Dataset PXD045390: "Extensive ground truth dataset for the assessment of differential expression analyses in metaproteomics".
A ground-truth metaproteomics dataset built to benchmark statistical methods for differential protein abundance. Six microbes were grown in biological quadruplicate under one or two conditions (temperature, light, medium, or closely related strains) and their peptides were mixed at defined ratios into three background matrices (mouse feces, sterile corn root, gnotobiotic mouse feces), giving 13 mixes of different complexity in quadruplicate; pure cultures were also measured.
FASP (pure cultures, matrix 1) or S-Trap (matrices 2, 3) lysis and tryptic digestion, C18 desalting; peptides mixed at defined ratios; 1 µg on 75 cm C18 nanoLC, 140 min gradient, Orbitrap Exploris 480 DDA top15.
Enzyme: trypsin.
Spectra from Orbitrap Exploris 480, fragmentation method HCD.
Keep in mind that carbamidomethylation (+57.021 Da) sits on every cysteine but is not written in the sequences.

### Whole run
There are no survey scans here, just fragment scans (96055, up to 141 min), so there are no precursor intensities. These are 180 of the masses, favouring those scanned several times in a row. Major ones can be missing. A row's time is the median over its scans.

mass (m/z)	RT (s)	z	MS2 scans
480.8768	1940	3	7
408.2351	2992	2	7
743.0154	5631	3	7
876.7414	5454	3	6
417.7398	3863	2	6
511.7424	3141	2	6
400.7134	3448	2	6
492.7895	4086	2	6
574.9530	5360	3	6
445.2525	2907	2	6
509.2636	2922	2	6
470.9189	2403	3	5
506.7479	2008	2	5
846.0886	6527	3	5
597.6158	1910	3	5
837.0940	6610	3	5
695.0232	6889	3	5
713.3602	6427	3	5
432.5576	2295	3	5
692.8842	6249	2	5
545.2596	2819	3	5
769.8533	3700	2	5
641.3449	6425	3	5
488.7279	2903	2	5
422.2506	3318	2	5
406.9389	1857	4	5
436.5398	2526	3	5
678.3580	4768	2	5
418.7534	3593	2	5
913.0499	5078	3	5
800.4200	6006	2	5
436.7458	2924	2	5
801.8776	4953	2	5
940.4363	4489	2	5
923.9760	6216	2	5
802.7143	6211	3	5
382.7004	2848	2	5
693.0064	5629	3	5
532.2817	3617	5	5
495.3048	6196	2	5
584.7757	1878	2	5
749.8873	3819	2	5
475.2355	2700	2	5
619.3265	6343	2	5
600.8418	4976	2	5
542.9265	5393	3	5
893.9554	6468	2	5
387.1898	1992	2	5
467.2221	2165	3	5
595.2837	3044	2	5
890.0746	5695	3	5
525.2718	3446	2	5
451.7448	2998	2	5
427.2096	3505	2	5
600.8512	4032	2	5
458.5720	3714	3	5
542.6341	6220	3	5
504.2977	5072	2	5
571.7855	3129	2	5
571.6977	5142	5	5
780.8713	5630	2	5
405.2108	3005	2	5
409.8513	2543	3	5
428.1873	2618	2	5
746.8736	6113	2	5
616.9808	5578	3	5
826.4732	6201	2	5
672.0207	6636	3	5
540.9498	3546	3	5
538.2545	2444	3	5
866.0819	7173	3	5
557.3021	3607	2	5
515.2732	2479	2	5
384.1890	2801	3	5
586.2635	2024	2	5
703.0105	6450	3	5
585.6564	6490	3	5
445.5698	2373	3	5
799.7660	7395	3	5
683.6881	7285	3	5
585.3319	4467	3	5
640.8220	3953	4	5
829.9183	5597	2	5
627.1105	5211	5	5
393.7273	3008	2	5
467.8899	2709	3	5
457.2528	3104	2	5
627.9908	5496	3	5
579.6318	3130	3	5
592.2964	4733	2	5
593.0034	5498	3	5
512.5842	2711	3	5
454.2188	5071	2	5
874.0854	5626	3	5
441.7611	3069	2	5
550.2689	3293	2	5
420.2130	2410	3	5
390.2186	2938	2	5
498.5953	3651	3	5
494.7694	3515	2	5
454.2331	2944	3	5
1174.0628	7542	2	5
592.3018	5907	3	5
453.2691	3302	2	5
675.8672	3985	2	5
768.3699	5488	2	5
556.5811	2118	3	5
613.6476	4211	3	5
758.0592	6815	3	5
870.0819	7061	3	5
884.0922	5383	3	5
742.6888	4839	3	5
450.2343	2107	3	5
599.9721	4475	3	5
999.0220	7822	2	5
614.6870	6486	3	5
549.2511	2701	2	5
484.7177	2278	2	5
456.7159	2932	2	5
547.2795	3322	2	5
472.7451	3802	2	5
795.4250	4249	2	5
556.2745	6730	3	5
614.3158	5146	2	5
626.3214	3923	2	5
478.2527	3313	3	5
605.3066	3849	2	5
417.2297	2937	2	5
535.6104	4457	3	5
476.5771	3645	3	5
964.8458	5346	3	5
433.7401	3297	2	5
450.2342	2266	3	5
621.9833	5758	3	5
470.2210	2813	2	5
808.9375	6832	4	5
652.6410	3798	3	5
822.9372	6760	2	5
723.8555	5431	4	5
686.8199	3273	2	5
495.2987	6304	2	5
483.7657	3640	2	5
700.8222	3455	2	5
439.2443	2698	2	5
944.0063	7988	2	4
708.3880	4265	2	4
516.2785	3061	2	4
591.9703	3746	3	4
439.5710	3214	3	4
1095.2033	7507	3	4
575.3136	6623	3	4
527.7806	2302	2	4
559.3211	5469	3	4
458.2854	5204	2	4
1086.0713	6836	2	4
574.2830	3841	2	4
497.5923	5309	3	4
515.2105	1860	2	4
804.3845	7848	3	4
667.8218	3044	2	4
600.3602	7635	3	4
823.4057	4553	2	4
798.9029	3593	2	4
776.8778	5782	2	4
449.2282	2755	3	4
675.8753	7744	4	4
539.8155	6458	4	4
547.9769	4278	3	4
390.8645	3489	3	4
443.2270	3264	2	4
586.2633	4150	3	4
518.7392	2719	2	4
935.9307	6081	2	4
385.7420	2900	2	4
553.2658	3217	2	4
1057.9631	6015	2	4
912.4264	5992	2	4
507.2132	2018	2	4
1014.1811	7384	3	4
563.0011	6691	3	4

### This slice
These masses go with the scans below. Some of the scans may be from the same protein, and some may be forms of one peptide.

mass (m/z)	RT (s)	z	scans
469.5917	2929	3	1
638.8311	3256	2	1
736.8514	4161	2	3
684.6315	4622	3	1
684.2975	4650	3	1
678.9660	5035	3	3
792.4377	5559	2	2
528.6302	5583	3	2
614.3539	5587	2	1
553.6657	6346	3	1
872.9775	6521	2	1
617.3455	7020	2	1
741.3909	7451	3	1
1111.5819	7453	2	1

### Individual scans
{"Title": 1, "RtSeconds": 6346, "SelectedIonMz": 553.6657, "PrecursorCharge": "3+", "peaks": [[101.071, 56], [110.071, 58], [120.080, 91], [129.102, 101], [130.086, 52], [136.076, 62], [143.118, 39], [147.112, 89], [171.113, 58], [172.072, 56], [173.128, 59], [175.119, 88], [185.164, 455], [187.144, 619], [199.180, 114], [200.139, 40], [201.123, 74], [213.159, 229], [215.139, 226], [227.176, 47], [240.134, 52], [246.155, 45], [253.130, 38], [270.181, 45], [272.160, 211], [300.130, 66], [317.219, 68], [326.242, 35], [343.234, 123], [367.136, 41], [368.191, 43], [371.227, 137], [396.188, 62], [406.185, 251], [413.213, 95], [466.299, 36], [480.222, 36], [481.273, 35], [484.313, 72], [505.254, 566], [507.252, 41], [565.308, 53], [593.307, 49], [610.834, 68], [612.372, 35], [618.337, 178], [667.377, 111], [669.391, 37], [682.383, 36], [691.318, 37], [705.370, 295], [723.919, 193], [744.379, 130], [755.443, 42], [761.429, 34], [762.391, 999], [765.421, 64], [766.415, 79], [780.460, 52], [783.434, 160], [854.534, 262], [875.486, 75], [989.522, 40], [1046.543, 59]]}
What each peak is: y1+ 147.11, y3+ 317.22, y8+ 854.53, y11++ 610.83, y12++ 667.38, y13++ 723.92, y14++ 780.46, b2+ 213.16, b3+ 326.24, y1-H2O+ 129.10, y1-NH3+ 130.09, a2+ 185.16, internal DNH 367.14, internal IDNH 480.22, immonium H 110.07
Candidate peptides: {"VLLIDNHPLVLDGLK": "tentative, 50%", "VILIDNHPLVLDGLK": "tentative, 50%"}
Looks chimeric with: TLGVIGAGNIGSIVCAR, 3+, precursor 553.30. Ions: y1+ 175.12, b2+ 215.14, y2+ 246.16, b3+ 272.16, b4+ 371.23, y3+ 406.19, b5+ 484.31, y4+ 505.25, b7+ 612.37, y5+ 618.34, b8+ 669.39, y6+ 705.37, y7+ 762.39, b9+ 783.43, y9+ 989.52, y10+ 1046.54

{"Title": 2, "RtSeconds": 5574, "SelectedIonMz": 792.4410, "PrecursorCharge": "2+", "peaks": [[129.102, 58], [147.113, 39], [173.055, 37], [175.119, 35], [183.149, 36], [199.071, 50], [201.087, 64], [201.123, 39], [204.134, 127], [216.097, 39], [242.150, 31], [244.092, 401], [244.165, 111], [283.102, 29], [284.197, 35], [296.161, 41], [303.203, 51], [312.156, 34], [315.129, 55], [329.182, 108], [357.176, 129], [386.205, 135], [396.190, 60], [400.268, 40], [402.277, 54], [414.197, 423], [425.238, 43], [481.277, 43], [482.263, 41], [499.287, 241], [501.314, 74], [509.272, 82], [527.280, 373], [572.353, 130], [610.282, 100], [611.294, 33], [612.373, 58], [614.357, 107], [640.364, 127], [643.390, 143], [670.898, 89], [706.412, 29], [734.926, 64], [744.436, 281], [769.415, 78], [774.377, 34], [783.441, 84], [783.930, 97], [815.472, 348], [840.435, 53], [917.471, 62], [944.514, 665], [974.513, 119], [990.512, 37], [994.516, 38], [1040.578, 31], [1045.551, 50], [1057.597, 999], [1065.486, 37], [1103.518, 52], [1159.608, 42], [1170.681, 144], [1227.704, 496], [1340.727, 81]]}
What each peak is: y1+ 147.11, y2+ 244.17, y3+ 400.27, y4+ 501.31, y5+ 572.35, y6+ 643.39, y7+ 744.44, y8+ 815.47, y9+ 944.51, y10+ 1057.60, y11+ 1170.68, y12+ 1227.70, y12++ 614.36, y13++ 670.90, y14++ 706.41, y15++ 734.93, b2+ 173.06, b3+ 244.09, b4+ 357.18, b5+ 414.20, b6+ 527.28, b7+ 640.36, b8+ 769.42, b14+ 1340.73, y1-H2O+ 129.10, y10-NH3+ 1040.58, b5-H2O+ 396.19, b6-H2O+ 509.27, b11-H2O+ 994.52, a3+ 216.10, a4+ 329.18, a5+ 386.21, a6+ 499.29, a7+ 612.37, parent-H2O++ 783.44, parent-NH3++ 783.93, internal EA 201.09, internal GAL 242.15, internal LGI 284.20
Candidate peptides: {"N(deam)GALGIIEATAATRPK": "confident, 99%"}

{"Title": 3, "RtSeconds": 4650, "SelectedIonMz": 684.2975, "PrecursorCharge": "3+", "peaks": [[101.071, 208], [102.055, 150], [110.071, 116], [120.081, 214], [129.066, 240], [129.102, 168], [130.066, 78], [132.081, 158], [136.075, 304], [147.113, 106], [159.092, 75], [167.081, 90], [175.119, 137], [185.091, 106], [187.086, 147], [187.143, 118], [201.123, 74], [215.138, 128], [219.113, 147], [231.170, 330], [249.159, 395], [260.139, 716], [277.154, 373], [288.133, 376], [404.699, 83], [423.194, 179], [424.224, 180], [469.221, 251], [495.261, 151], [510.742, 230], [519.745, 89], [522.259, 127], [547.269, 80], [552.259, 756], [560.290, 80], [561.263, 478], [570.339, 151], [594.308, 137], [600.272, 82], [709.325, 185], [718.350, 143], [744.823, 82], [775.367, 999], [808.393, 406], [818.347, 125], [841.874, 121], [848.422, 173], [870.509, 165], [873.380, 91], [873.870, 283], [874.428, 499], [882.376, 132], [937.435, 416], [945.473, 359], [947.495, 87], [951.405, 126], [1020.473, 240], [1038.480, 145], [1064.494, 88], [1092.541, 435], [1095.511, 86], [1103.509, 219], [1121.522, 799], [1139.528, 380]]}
What each peak is: y1+ 147.11, y3+ 423.19, y4+ 522.26, y8+ 951.41, y9+ 1064.49, y13++ 744.82, y14++ 818.35, y15++ 882.38, b2+ 288.13, y1-H2O+ 129.10, y2-NH3++ 130.07, y15-H2O++ 873.38, y15-NH3++ 873.87, a2+ 260.14, immonium Q 101.07, immonium E 102.06, immonium H 110.07, immonium F 120.08, immonium W 159.09
Candidate peptides: {"TWQFGDHDLGDEQVM(ox)EK": "confident, 99%"}

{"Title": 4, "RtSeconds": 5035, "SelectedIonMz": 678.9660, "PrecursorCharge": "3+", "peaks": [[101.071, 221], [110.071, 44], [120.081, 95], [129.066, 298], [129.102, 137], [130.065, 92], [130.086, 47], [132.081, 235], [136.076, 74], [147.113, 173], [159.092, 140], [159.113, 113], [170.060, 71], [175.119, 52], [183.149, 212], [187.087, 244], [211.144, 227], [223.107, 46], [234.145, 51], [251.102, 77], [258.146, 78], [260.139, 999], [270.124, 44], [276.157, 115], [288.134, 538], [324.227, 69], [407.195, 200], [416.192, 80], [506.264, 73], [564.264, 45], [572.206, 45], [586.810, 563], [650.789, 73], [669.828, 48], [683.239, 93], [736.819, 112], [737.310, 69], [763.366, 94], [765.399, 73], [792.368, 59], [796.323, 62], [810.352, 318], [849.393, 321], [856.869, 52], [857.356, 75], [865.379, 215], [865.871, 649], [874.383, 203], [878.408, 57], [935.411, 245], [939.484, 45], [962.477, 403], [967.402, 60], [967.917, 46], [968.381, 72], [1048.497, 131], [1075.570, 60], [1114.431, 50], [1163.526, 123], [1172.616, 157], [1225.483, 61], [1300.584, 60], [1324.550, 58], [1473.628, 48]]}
Compared with scan 3, the neutral mass is about 15.99 Da lighter. Recurring here: that scan's b2+ and y1+. Moved by the same mass, divided by the ion's charge: scan 3's y3+ to 407.20, y4+ to 506.26, y8+ to 935.41, y9+ to 1048.50, y13++ to 736.82.
What each peak is: y1+ 147.11, y2+ 276.16, y3+ 407.20, y4+ 506.26, y6+ 763.37, y8+ 935.41, y9+ 1048.50, y10+ 1163.53, y11+ 1300.58, y11++ 650.79, y13++ 736.82, y14++ 810.35, y15++ 874.38, b2+ 288.13, b3+ 416.19, y1-H2O+ 129.10, y1-NH3+ 130.09, y2-H2O+ 258.15, y15-H2O++ 865.38, y15-NH3++ 865.87, b2-H2O+ 270.12, a2+ 260.14, immonium Q 101.07, immonium H 110.07, immonium F 120.08, immonium W 159.09
Candidate peptides: {"TWQFGDHDLGDEQVMEK": "confident, 99%"}
Looks chimeric with: SVPIIGIDSGADSK, 2+, precursor 679.86. Ions: y2+ 234.15, y6+ 564.26, y8+ 792.37, y9+ 849.39, y10+ 962.48, y12+ 1172.62

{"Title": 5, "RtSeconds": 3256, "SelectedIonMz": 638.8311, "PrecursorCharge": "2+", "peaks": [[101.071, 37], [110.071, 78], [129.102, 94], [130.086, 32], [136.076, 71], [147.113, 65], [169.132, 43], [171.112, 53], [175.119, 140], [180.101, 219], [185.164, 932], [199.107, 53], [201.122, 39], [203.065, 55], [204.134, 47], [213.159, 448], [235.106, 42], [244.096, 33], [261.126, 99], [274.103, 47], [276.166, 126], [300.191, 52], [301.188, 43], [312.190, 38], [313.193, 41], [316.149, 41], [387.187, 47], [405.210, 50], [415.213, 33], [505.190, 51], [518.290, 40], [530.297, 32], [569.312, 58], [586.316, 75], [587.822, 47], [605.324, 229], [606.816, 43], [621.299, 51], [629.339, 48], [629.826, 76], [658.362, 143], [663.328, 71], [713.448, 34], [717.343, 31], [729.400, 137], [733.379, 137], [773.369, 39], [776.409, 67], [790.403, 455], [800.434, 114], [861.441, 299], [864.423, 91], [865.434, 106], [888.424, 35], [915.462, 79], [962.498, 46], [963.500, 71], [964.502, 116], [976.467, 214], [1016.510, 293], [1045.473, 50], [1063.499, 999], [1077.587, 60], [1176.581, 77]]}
What each peak is: nothing assigned
Candidate peptides: unassigned
Several fragments fit a peptide of similar m/z: LM(ox)TDAAGAAQGVR, 2+, precursor 638.82. Ions: y1+ 175.12, b2+ 261.13, y7+ 658.36, y8+ 729.40, y9+ 800.43, y10+ 915.46, y11+ 1016.51

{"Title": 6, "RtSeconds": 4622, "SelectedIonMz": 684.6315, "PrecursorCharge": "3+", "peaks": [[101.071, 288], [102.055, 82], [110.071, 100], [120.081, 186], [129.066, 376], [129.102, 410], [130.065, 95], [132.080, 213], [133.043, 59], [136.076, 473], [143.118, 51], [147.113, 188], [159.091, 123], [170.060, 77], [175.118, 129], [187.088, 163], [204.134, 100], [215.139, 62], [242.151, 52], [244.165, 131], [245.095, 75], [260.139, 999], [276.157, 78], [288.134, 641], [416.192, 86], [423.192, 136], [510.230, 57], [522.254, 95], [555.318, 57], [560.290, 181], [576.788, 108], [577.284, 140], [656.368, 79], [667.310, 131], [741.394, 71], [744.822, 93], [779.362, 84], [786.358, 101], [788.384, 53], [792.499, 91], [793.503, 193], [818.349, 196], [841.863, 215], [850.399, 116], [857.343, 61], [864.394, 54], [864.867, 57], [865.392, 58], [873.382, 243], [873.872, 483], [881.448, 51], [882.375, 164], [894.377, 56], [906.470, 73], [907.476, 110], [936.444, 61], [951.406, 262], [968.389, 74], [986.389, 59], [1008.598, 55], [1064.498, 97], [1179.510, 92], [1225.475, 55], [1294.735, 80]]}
What each peak is: y1+ 147.11, y2+ 276.16, y3+ 423.19, y4+ 522.25, y6+ 779.36, y7+ 894.38, y8+ 951.41, y9+ 1064.50, y10+ 1179.51, y13++ 744.82, y14++ 818.35, y15++ 882.38, b2+ 288.13, b3+ 416.19, y1-H2O+ 129.10, y15-H2O++ 873.38, y15-NH3++ 873.87, a2+ 260.14, immonium Q 101.07, immonium E 102.06, immonium H 110.07, immonium F 120.08, immonium W 159.09
Candidate peptides: {"TWQFGDHDLGDEQVM(ox)EK as its M+1 isotope": "confident, 99%"}

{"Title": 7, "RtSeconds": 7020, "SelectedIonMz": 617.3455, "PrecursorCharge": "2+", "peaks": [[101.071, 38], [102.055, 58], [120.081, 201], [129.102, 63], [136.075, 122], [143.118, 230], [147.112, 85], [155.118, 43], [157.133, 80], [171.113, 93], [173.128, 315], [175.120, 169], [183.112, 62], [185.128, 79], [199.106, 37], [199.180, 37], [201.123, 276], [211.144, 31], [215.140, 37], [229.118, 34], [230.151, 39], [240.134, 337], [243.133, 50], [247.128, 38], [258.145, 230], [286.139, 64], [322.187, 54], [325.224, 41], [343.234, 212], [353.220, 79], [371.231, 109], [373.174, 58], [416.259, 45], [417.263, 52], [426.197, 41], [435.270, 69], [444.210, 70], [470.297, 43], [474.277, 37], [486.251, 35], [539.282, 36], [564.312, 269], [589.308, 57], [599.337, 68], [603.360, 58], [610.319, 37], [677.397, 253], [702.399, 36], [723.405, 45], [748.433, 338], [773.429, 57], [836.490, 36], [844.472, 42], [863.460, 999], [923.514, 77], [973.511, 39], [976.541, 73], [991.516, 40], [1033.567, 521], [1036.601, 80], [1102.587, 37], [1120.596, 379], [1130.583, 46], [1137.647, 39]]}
What each peak is: y1+ 175.12, y2+ 322.19, y3+ 435.27, y4+ 564.31, y5+ 677.40, y6+ 748.43, y7+ 863.46, y8+ 976.54, y9+ 1033.57, y10+ 1120.60, b2+ 201.12, b3+ 258.15, b4+ 371.23, b5+ 486.25, y3-H2O+ 417.26, y10-H2O+ 1102.59, b2-H2O+ 183.11, b3-H2O+ 240.13, b4-H2O+ 353.22, b6-H2O+ 539.28, a2+ 173.13, a3+ 230.15, a4+ 343.23, internal GI-CO 143.12, internal AI-CO 157.13, internal GI 171.11, internal AI 185.13, internal IE-CO 215.14, internal ID 229.12, internal IE 243.13, internal GID 286.14, internal SGID 373.17, immonium E 102.06, immonium F 120.08
Candidate peptides: {"LSGIDAIELFR": "confident, 99%"}

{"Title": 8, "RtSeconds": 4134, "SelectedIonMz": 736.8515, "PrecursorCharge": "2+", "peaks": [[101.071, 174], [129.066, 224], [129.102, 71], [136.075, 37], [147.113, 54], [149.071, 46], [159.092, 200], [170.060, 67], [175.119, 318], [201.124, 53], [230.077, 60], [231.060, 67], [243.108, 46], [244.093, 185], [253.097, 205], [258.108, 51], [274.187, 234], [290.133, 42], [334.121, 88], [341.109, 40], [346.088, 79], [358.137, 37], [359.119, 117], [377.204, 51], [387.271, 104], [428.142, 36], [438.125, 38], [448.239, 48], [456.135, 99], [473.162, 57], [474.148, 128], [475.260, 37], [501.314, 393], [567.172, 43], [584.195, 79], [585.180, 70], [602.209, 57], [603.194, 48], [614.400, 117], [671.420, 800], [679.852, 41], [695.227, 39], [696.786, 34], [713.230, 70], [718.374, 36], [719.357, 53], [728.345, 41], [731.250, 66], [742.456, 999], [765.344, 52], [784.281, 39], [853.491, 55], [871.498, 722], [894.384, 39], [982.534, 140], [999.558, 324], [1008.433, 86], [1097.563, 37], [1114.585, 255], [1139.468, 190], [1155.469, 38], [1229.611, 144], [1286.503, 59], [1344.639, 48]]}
What each peak is: nothing assigned
Candidate peptides: no peptide assigned
Several fragments fit a peptide of similar m/z: GANDDQEAGINIVR, 2+, precursor 736.36. Ions: b2+ 129.07, y1+ 175.12, b3+ 243.11, y2+ 274.19, b4+ 358.14, y3+ 387.27, b5+ 473.16, y4+ 501.31, y5+ 614.40, y6+ 671.42, y7+ 742.46, y8+ 871.50, y9+ 999.56, y10+ 1114.59, y11+ 1229.61

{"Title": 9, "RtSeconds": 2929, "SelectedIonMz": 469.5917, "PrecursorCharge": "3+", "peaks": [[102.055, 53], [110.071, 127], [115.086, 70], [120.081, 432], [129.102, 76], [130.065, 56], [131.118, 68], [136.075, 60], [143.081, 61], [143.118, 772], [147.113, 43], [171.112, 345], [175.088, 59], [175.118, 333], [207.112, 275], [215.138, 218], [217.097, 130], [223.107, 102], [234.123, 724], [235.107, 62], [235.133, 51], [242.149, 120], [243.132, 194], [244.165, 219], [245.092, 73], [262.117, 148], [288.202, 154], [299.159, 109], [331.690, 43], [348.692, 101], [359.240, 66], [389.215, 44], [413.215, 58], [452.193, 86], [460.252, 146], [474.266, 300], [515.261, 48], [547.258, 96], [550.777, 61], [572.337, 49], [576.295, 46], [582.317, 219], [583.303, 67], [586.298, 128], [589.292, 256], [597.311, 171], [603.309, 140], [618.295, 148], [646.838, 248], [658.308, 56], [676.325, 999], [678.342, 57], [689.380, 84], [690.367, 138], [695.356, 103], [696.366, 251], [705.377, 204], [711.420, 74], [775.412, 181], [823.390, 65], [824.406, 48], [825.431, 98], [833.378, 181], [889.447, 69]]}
What each peak is: nothing assigned
Candidate peptides: none found

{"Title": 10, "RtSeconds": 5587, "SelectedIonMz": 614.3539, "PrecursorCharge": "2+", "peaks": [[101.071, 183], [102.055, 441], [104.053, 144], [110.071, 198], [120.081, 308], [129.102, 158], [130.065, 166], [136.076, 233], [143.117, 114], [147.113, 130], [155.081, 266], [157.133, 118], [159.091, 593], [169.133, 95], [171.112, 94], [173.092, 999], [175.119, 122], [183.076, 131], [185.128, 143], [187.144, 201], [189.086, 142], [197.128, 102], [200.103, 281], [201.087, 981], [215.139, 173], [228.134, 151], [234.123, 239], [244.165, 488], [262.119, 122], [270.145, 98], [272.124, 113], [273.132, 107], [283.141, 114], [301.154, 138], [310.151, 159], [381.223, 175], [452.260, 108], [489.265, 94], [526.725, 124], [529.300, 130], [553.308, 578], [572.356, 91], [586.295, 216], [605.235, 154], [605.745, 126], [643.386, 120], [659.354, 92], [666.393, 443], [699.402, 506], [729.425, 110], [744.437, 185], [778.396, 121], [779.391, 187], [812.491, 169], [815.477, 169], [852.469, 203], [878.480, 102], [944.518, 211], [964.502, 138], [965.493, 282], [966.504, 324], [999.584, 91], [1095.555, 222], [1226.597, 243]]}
Relative to scan 2, the neutral mass is about 356.17 Da lighter. Recurring here: that scan's y1+, y2+, y5+, y6+, y7+, y8+ and y9+. Shifted by that mass: that scan's b6+ to 171.11 (b2+ here).
What each peak is: y1+ 147.11, y2+ 244.17, y5+ 572.36, y6+ 643.39, y7+ 744.44, y8+ 815.48, y9+ 944.52, y10++ 529.30, b2+ 171.11, y1-H2O+ 129.10, a2+ 143.12, immonium E 102.06
Candidate peptides: {"GIIEATAATRPK": "fairly confident, 90%"}

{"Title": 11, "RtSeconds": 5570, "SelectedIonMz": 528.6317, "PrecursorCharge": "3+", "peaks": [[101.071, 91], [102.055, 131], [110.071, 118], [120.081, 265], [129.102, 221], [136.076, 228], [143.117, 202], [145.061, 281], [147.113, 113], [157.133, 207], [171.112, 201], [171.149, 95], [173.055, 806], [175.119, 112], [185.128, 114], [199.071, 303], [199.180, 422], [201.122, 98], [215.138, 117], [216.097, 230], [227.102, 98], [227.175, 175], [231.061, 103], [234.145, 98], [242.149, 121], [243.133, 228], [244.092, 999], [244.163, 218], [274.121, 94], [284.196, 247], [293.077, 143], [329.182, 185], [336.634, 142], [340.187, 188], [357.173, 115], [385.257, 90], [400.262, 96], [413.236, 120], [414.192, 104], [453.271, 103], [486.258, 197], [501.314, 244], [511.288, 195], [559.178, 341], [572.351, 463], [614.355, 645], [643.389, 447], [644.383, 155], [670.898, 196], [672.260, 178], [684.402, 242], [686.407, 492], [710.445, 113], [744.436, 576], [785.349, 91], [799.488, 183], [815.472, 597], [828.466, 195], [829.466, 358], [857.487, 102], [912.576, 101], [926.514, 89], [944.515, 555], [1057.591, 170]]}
Same neutral mass as scan 2, in a different charge state and at about the same time. The peaks in common include that scan's y5+, y6+, y7+, y8+, y9+, y10+, y12++ and y13++.
What each peak is: y1+ 147.11, y2+ 244.16, y3+ 400.26, y4+ 501.31, y5+ 572.35, y6+ 643.39, y7+ 744.44, y8+ 815.47, y9+ 944.52, y10+ 1057.59, y12++ 614.36, y13++ 670.90, b2+ 173.06, b3+ 244.09, b4+ 357.17, y1-H2O+ 129.10, a2+ 145.06, a3+ 216.10, a4+ 329.18, internal LG-CO 143.12, internal AL-CO 157.13, internal LG 171.11, internal AL 185.13, internal II-CO 199.18, internal IE-CO 215.14, internal II 227.18, internal GAL 242.15, internal IE 243.13, internal LGI 284.20, internal GIIE 413.24, immonium E 102.06
Candidate peptides: {"N(deam)GALGIIEATAATRPK": "confident, 98%"}

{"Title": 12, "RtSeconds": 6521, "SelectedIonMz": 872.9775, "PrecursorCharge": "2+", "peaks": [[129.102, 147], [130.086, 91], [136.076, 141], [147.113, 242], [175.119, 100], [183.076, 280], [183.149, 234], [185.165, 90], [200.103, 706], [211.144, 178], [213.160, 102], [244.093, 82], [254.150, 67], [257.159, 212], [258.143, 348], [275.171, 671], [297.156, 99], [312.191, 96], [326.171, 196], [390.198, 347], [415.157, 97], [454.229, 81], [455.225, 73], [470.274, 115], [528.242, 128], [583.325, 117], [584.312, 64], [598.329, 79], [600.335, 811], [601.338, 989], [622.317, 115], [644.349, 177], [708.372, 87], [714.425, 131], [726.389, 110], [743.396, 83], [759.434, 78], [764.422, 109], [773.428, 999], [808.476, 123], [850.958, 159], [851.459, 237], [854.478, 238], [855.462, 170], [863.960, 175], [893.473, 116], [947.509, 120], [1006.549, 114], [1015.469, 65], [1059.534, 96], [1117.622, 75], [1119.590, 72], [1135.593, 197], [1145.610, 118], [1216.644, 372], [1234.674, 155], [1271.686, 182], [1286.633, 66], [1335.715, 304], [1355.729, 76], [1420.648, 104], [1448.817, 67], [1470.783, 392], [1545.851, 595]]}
What each peak is: y1+ 147.11, y3+ 275.17, y4+ 390.20, b5+ 601.34, b12+ 1355.73, b13+ 1470.78, y1-H2O+ 129.10, y1-NH3+ 130.09, y3-H2O+ 257.16, y3-NH3+ 258.14, b5-H2O+ 583.33, b5-NH3+ 584.31, parent-H2O++ 863.96, immonium Y 136.08
Candidate peptides: {"PAIYRPALCTIVDGAK": "doubtful, 30%"}
Looks chimeric with: DQGNLPDLETLTASAAK, 2+, precursor 872.44. Ions: b2+ 244.09, b4+ 415.16, b5+ 528.24, y11+ 1119.59, y12+ 1216.64

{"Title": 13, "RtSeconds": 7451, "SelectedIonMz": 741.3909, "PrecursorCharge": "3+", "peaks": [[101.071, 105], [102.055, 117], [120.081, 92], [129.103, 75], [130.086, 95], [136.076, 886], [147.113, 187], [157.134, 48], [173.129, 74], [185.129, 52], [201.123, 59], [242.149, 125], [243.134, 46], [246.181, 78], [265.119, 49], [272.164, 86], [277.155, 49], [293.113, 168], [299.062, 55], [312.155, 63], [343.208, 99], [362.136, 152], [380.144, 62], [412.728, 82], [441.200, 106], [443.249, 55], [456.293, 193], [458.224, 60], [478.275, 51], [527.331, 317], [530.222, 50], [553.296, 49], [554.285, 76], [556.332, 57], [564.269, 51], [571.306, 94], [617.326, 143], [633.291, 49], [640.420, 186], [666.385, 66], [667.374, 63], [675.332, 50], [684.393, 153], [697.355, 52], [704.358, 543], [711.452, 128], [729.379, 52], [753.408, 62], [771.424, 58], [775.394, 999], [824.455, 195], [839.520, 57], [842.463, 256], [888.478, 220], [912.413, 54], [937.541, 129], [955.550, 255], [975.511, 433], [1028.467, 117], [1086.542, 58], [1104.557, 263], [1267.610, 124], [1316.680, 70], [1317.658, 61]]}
What each peak is: y1+ 147.11, y2+ 246.18, y5+ 617.33, y6+ 704.36, y7+ 775.39, y8+ 888.48, y9+ 975.51, y10+ 1104.56, y11+ 1267.61, b4+ 458.22, b5+ 571.31, b6+ 684.39, b7+ 771.42, b8+ 842.46, b9+ 955.55, y1-H2O+ 129.10, y1-NH3+ 130.09, y10-H2O+ 1086.54, b3-NH3+ 312.16, b4-NH3+ 441.20, b5-H2O+ 553.30, b5-NH3+ 554.29, b6-H2O+ 666.39, b7-H2O+ 753.41, b8-H2O+ 824.46, b9-H2O+ 937.54, b12-H2O+ 1316.68, b12-NH3+ 1317.66, a1+ 101.07, internal AL-CO 157.13, internal SL-CO 173.13, internal AL 185.13, internal SL 201.12, internal LE 243.13, internal YE-CO 265.12, internal LY 277.16, internal YE 293.11, internal YES-H2O 362.14, internal YES 380.14, internal SLEL 443.25, immonium E 102.06, immonium Y 136.08
Candidate peptides: {"QSLELISALYESIASNQEVK": "confident, 99%"}

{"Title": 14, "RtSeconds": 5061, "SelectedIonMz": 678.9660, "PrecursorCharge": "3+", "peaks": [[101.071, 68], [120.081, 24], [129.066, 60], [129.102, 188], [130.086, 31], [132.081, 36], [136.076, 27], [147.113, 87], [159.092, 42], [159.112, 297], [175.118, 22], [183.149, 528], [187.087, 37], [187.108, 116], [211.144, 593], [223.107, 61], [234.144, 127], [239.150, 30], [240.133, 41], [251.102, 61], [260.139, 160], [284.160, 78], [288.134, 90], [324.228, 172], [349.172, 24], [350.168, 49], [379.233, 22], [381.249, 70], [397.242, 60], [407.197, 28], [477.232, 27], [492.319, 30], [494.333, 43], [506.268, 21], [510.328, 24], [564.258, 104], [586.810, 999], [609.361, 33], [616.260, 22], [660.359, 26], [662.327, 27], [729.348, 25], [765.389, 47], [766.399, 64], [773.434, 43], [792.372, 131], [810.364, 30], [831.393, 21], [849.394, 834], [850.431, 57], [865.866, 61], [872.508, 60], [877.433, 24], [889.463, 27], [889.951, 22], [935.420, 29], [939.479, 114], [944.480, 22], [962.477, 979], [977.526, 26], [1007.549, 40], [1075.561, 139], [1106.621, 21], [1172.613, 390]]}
Same precursor as scan 4 and at about the same time. Shared peaks include scan 4's b2+, y1+, y3+, y4+, y8+ and y14++.
What each peak is: y1+ 147.11, y3+ 407.20, y4+ 506.27, y8+ 935.42, y14++ 810.36, b2+ 288.13, y1-H2O+ 129.10, y1-NH3+ 130.09, y15-NH3++ 865.87, a2+ 260.14, immonium Q 101.07, immonium F 120.08, immonium W 159.09
Candidate peptides: {"TWQFGDHDLGDEQVMEK": "fairly confident, 90%"}
Looks chimeric with: SVPIIGIDSGADSK, 2+, precursor 679.86. Ions: b2+ 187.11, y2+ 234.14, b3+ 284.16, y3+ 349.17, y5+ 477.23, b5+ 510.33, y8+ 792.37, y9+ 849.39, y11+ 1075.56

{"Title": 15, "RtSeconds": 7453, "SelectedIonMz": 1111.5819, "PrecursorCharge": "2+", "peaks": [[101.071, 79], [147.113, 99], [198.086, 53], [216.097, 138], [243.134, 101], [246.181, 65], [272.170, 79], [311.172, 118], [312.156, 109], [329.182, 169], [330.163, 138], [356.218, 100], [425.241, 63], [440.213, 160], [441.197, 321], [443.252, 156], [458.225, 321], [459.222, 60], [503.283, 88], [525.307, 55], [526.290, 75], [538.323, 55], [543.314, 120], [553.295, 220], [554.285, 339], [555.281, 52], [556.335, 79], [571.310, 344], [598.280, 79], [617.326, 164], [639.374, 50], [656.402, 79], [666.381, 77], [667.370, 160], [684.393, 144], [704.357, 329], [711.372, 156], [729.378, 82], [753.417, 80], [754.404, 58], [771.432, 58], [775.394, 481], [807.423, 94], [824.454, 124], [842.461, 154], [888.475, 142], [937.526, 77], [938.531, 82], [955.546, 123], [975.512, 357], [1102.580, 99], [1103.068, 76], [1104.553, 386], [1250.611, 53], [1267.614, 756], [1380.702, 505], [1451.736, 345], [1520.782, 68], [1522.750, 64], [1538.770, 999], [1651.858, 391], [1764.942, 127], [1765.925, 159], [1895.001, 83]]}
The same neutral mass as scan 13, at another charge and at about the same time. The peaks in common include scan 13's y2+, y5+, y6+, y7+, y8+, y9+, y10+ and y11+.
What each peak is: y1+ 147.11, y2+ 246.18, y4+ 503.28, y5+ 617.33, y6+ 704.36, y7+ 775.39, y8+ 888.48, y9+ 975.51, y10+ 1104.55, y11+ 1267.61, y12+ 1380.70, y13+ 1451.74, y14+ 1538.77, y15+ 1651.86, y16+ 1764.94, b2+ 216.10, b3+ 329.18, b4+ 458.23, b5+ 571.31, b6+ 684.39, b7+ 771.43, b8+ 842.46, b9+ 955.55, b2-H2O+ 198.09, b3-H2O+ 311.17, b3-NH3+ 312.16, b4-H2O+ 440.21, b4-NH3+ 441.20, b5-H2O+ 553.30, b5-NH3+ 554.29, b6-H2O+ 666.38, b6-NH3+ 667.37, b7-H2O+ 753.42, b7-NH3+ 754.40, b8-H2O+ 824.45, a1+ 101.07, a5+ 543.31, a6+ 656.40, parent-H2O++ 1102.58, parent-NH3++ 1103.07, internal LE 243.13, internal LEL 356.22, internal SLEL 443.25
Candidate peptides: {"QSLELISALYESIASNQEVK": "confident, 99%"}

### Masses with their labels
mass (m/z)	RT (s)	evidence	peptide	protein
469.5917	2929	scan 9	unlabelled	-
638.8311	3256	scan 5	unlabelled	-
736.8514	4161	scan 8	unlabelled	-
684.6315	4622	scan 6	TWQFGDHDLGDEQVM(ox)EK as its M+1 isotope	Oxidoreductase (Q1ML35)
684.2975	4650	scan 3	TWQFGDHDLGDEQVM(ox)EK	Oxidoreductase (Q1ML35)
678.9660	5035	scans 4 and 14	TWQFGDHDLGDEQVMEK	Oxidoreductase (Q1ML35)
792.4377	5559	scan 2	N(deam)GALGIIEATAATRPK	Oxidoreductase (Q1ML35)
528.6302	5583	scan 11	N(deam)GALGIIEATAATRPK	Oxidoreductase (Q1ML35)
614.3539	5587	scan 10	GIIEATAATRPK	Oxidoreductase (Q1ML35)
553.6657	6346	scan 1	VLLIDNHPLVLDGLK (I or L uncertain)	mctR
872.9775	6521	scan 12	PAIYRPALCTIVDGAK (only a guess)	-
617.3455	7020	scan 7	LSGIDAIELFR	mctR
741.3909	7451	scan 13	QSLELISALYESIASNQEVK	Oxidoreductase (Q1ML35)
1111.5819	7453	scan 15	QSLELISALYESIASNQEVK	Oxidoreductase (Q1ML35)

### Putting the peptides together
- Scans 1 and 7: 2 peptides of Transcriptional regulatory protein MctR (mctR, Q1M7A0, Rhizobium johnstonii). These scans cover residues 9-23 and 65-75 of its 214 residues.
- Scans 2, 3, 4, 6, 10, 11, 13, 14 and 15: 4 peptides of Oxidoreductase (RL0824, Q1ML35, Rhizobium johnstonii). These scans cover residues 228-243, 270-286 and 325-344 of its 359 residues.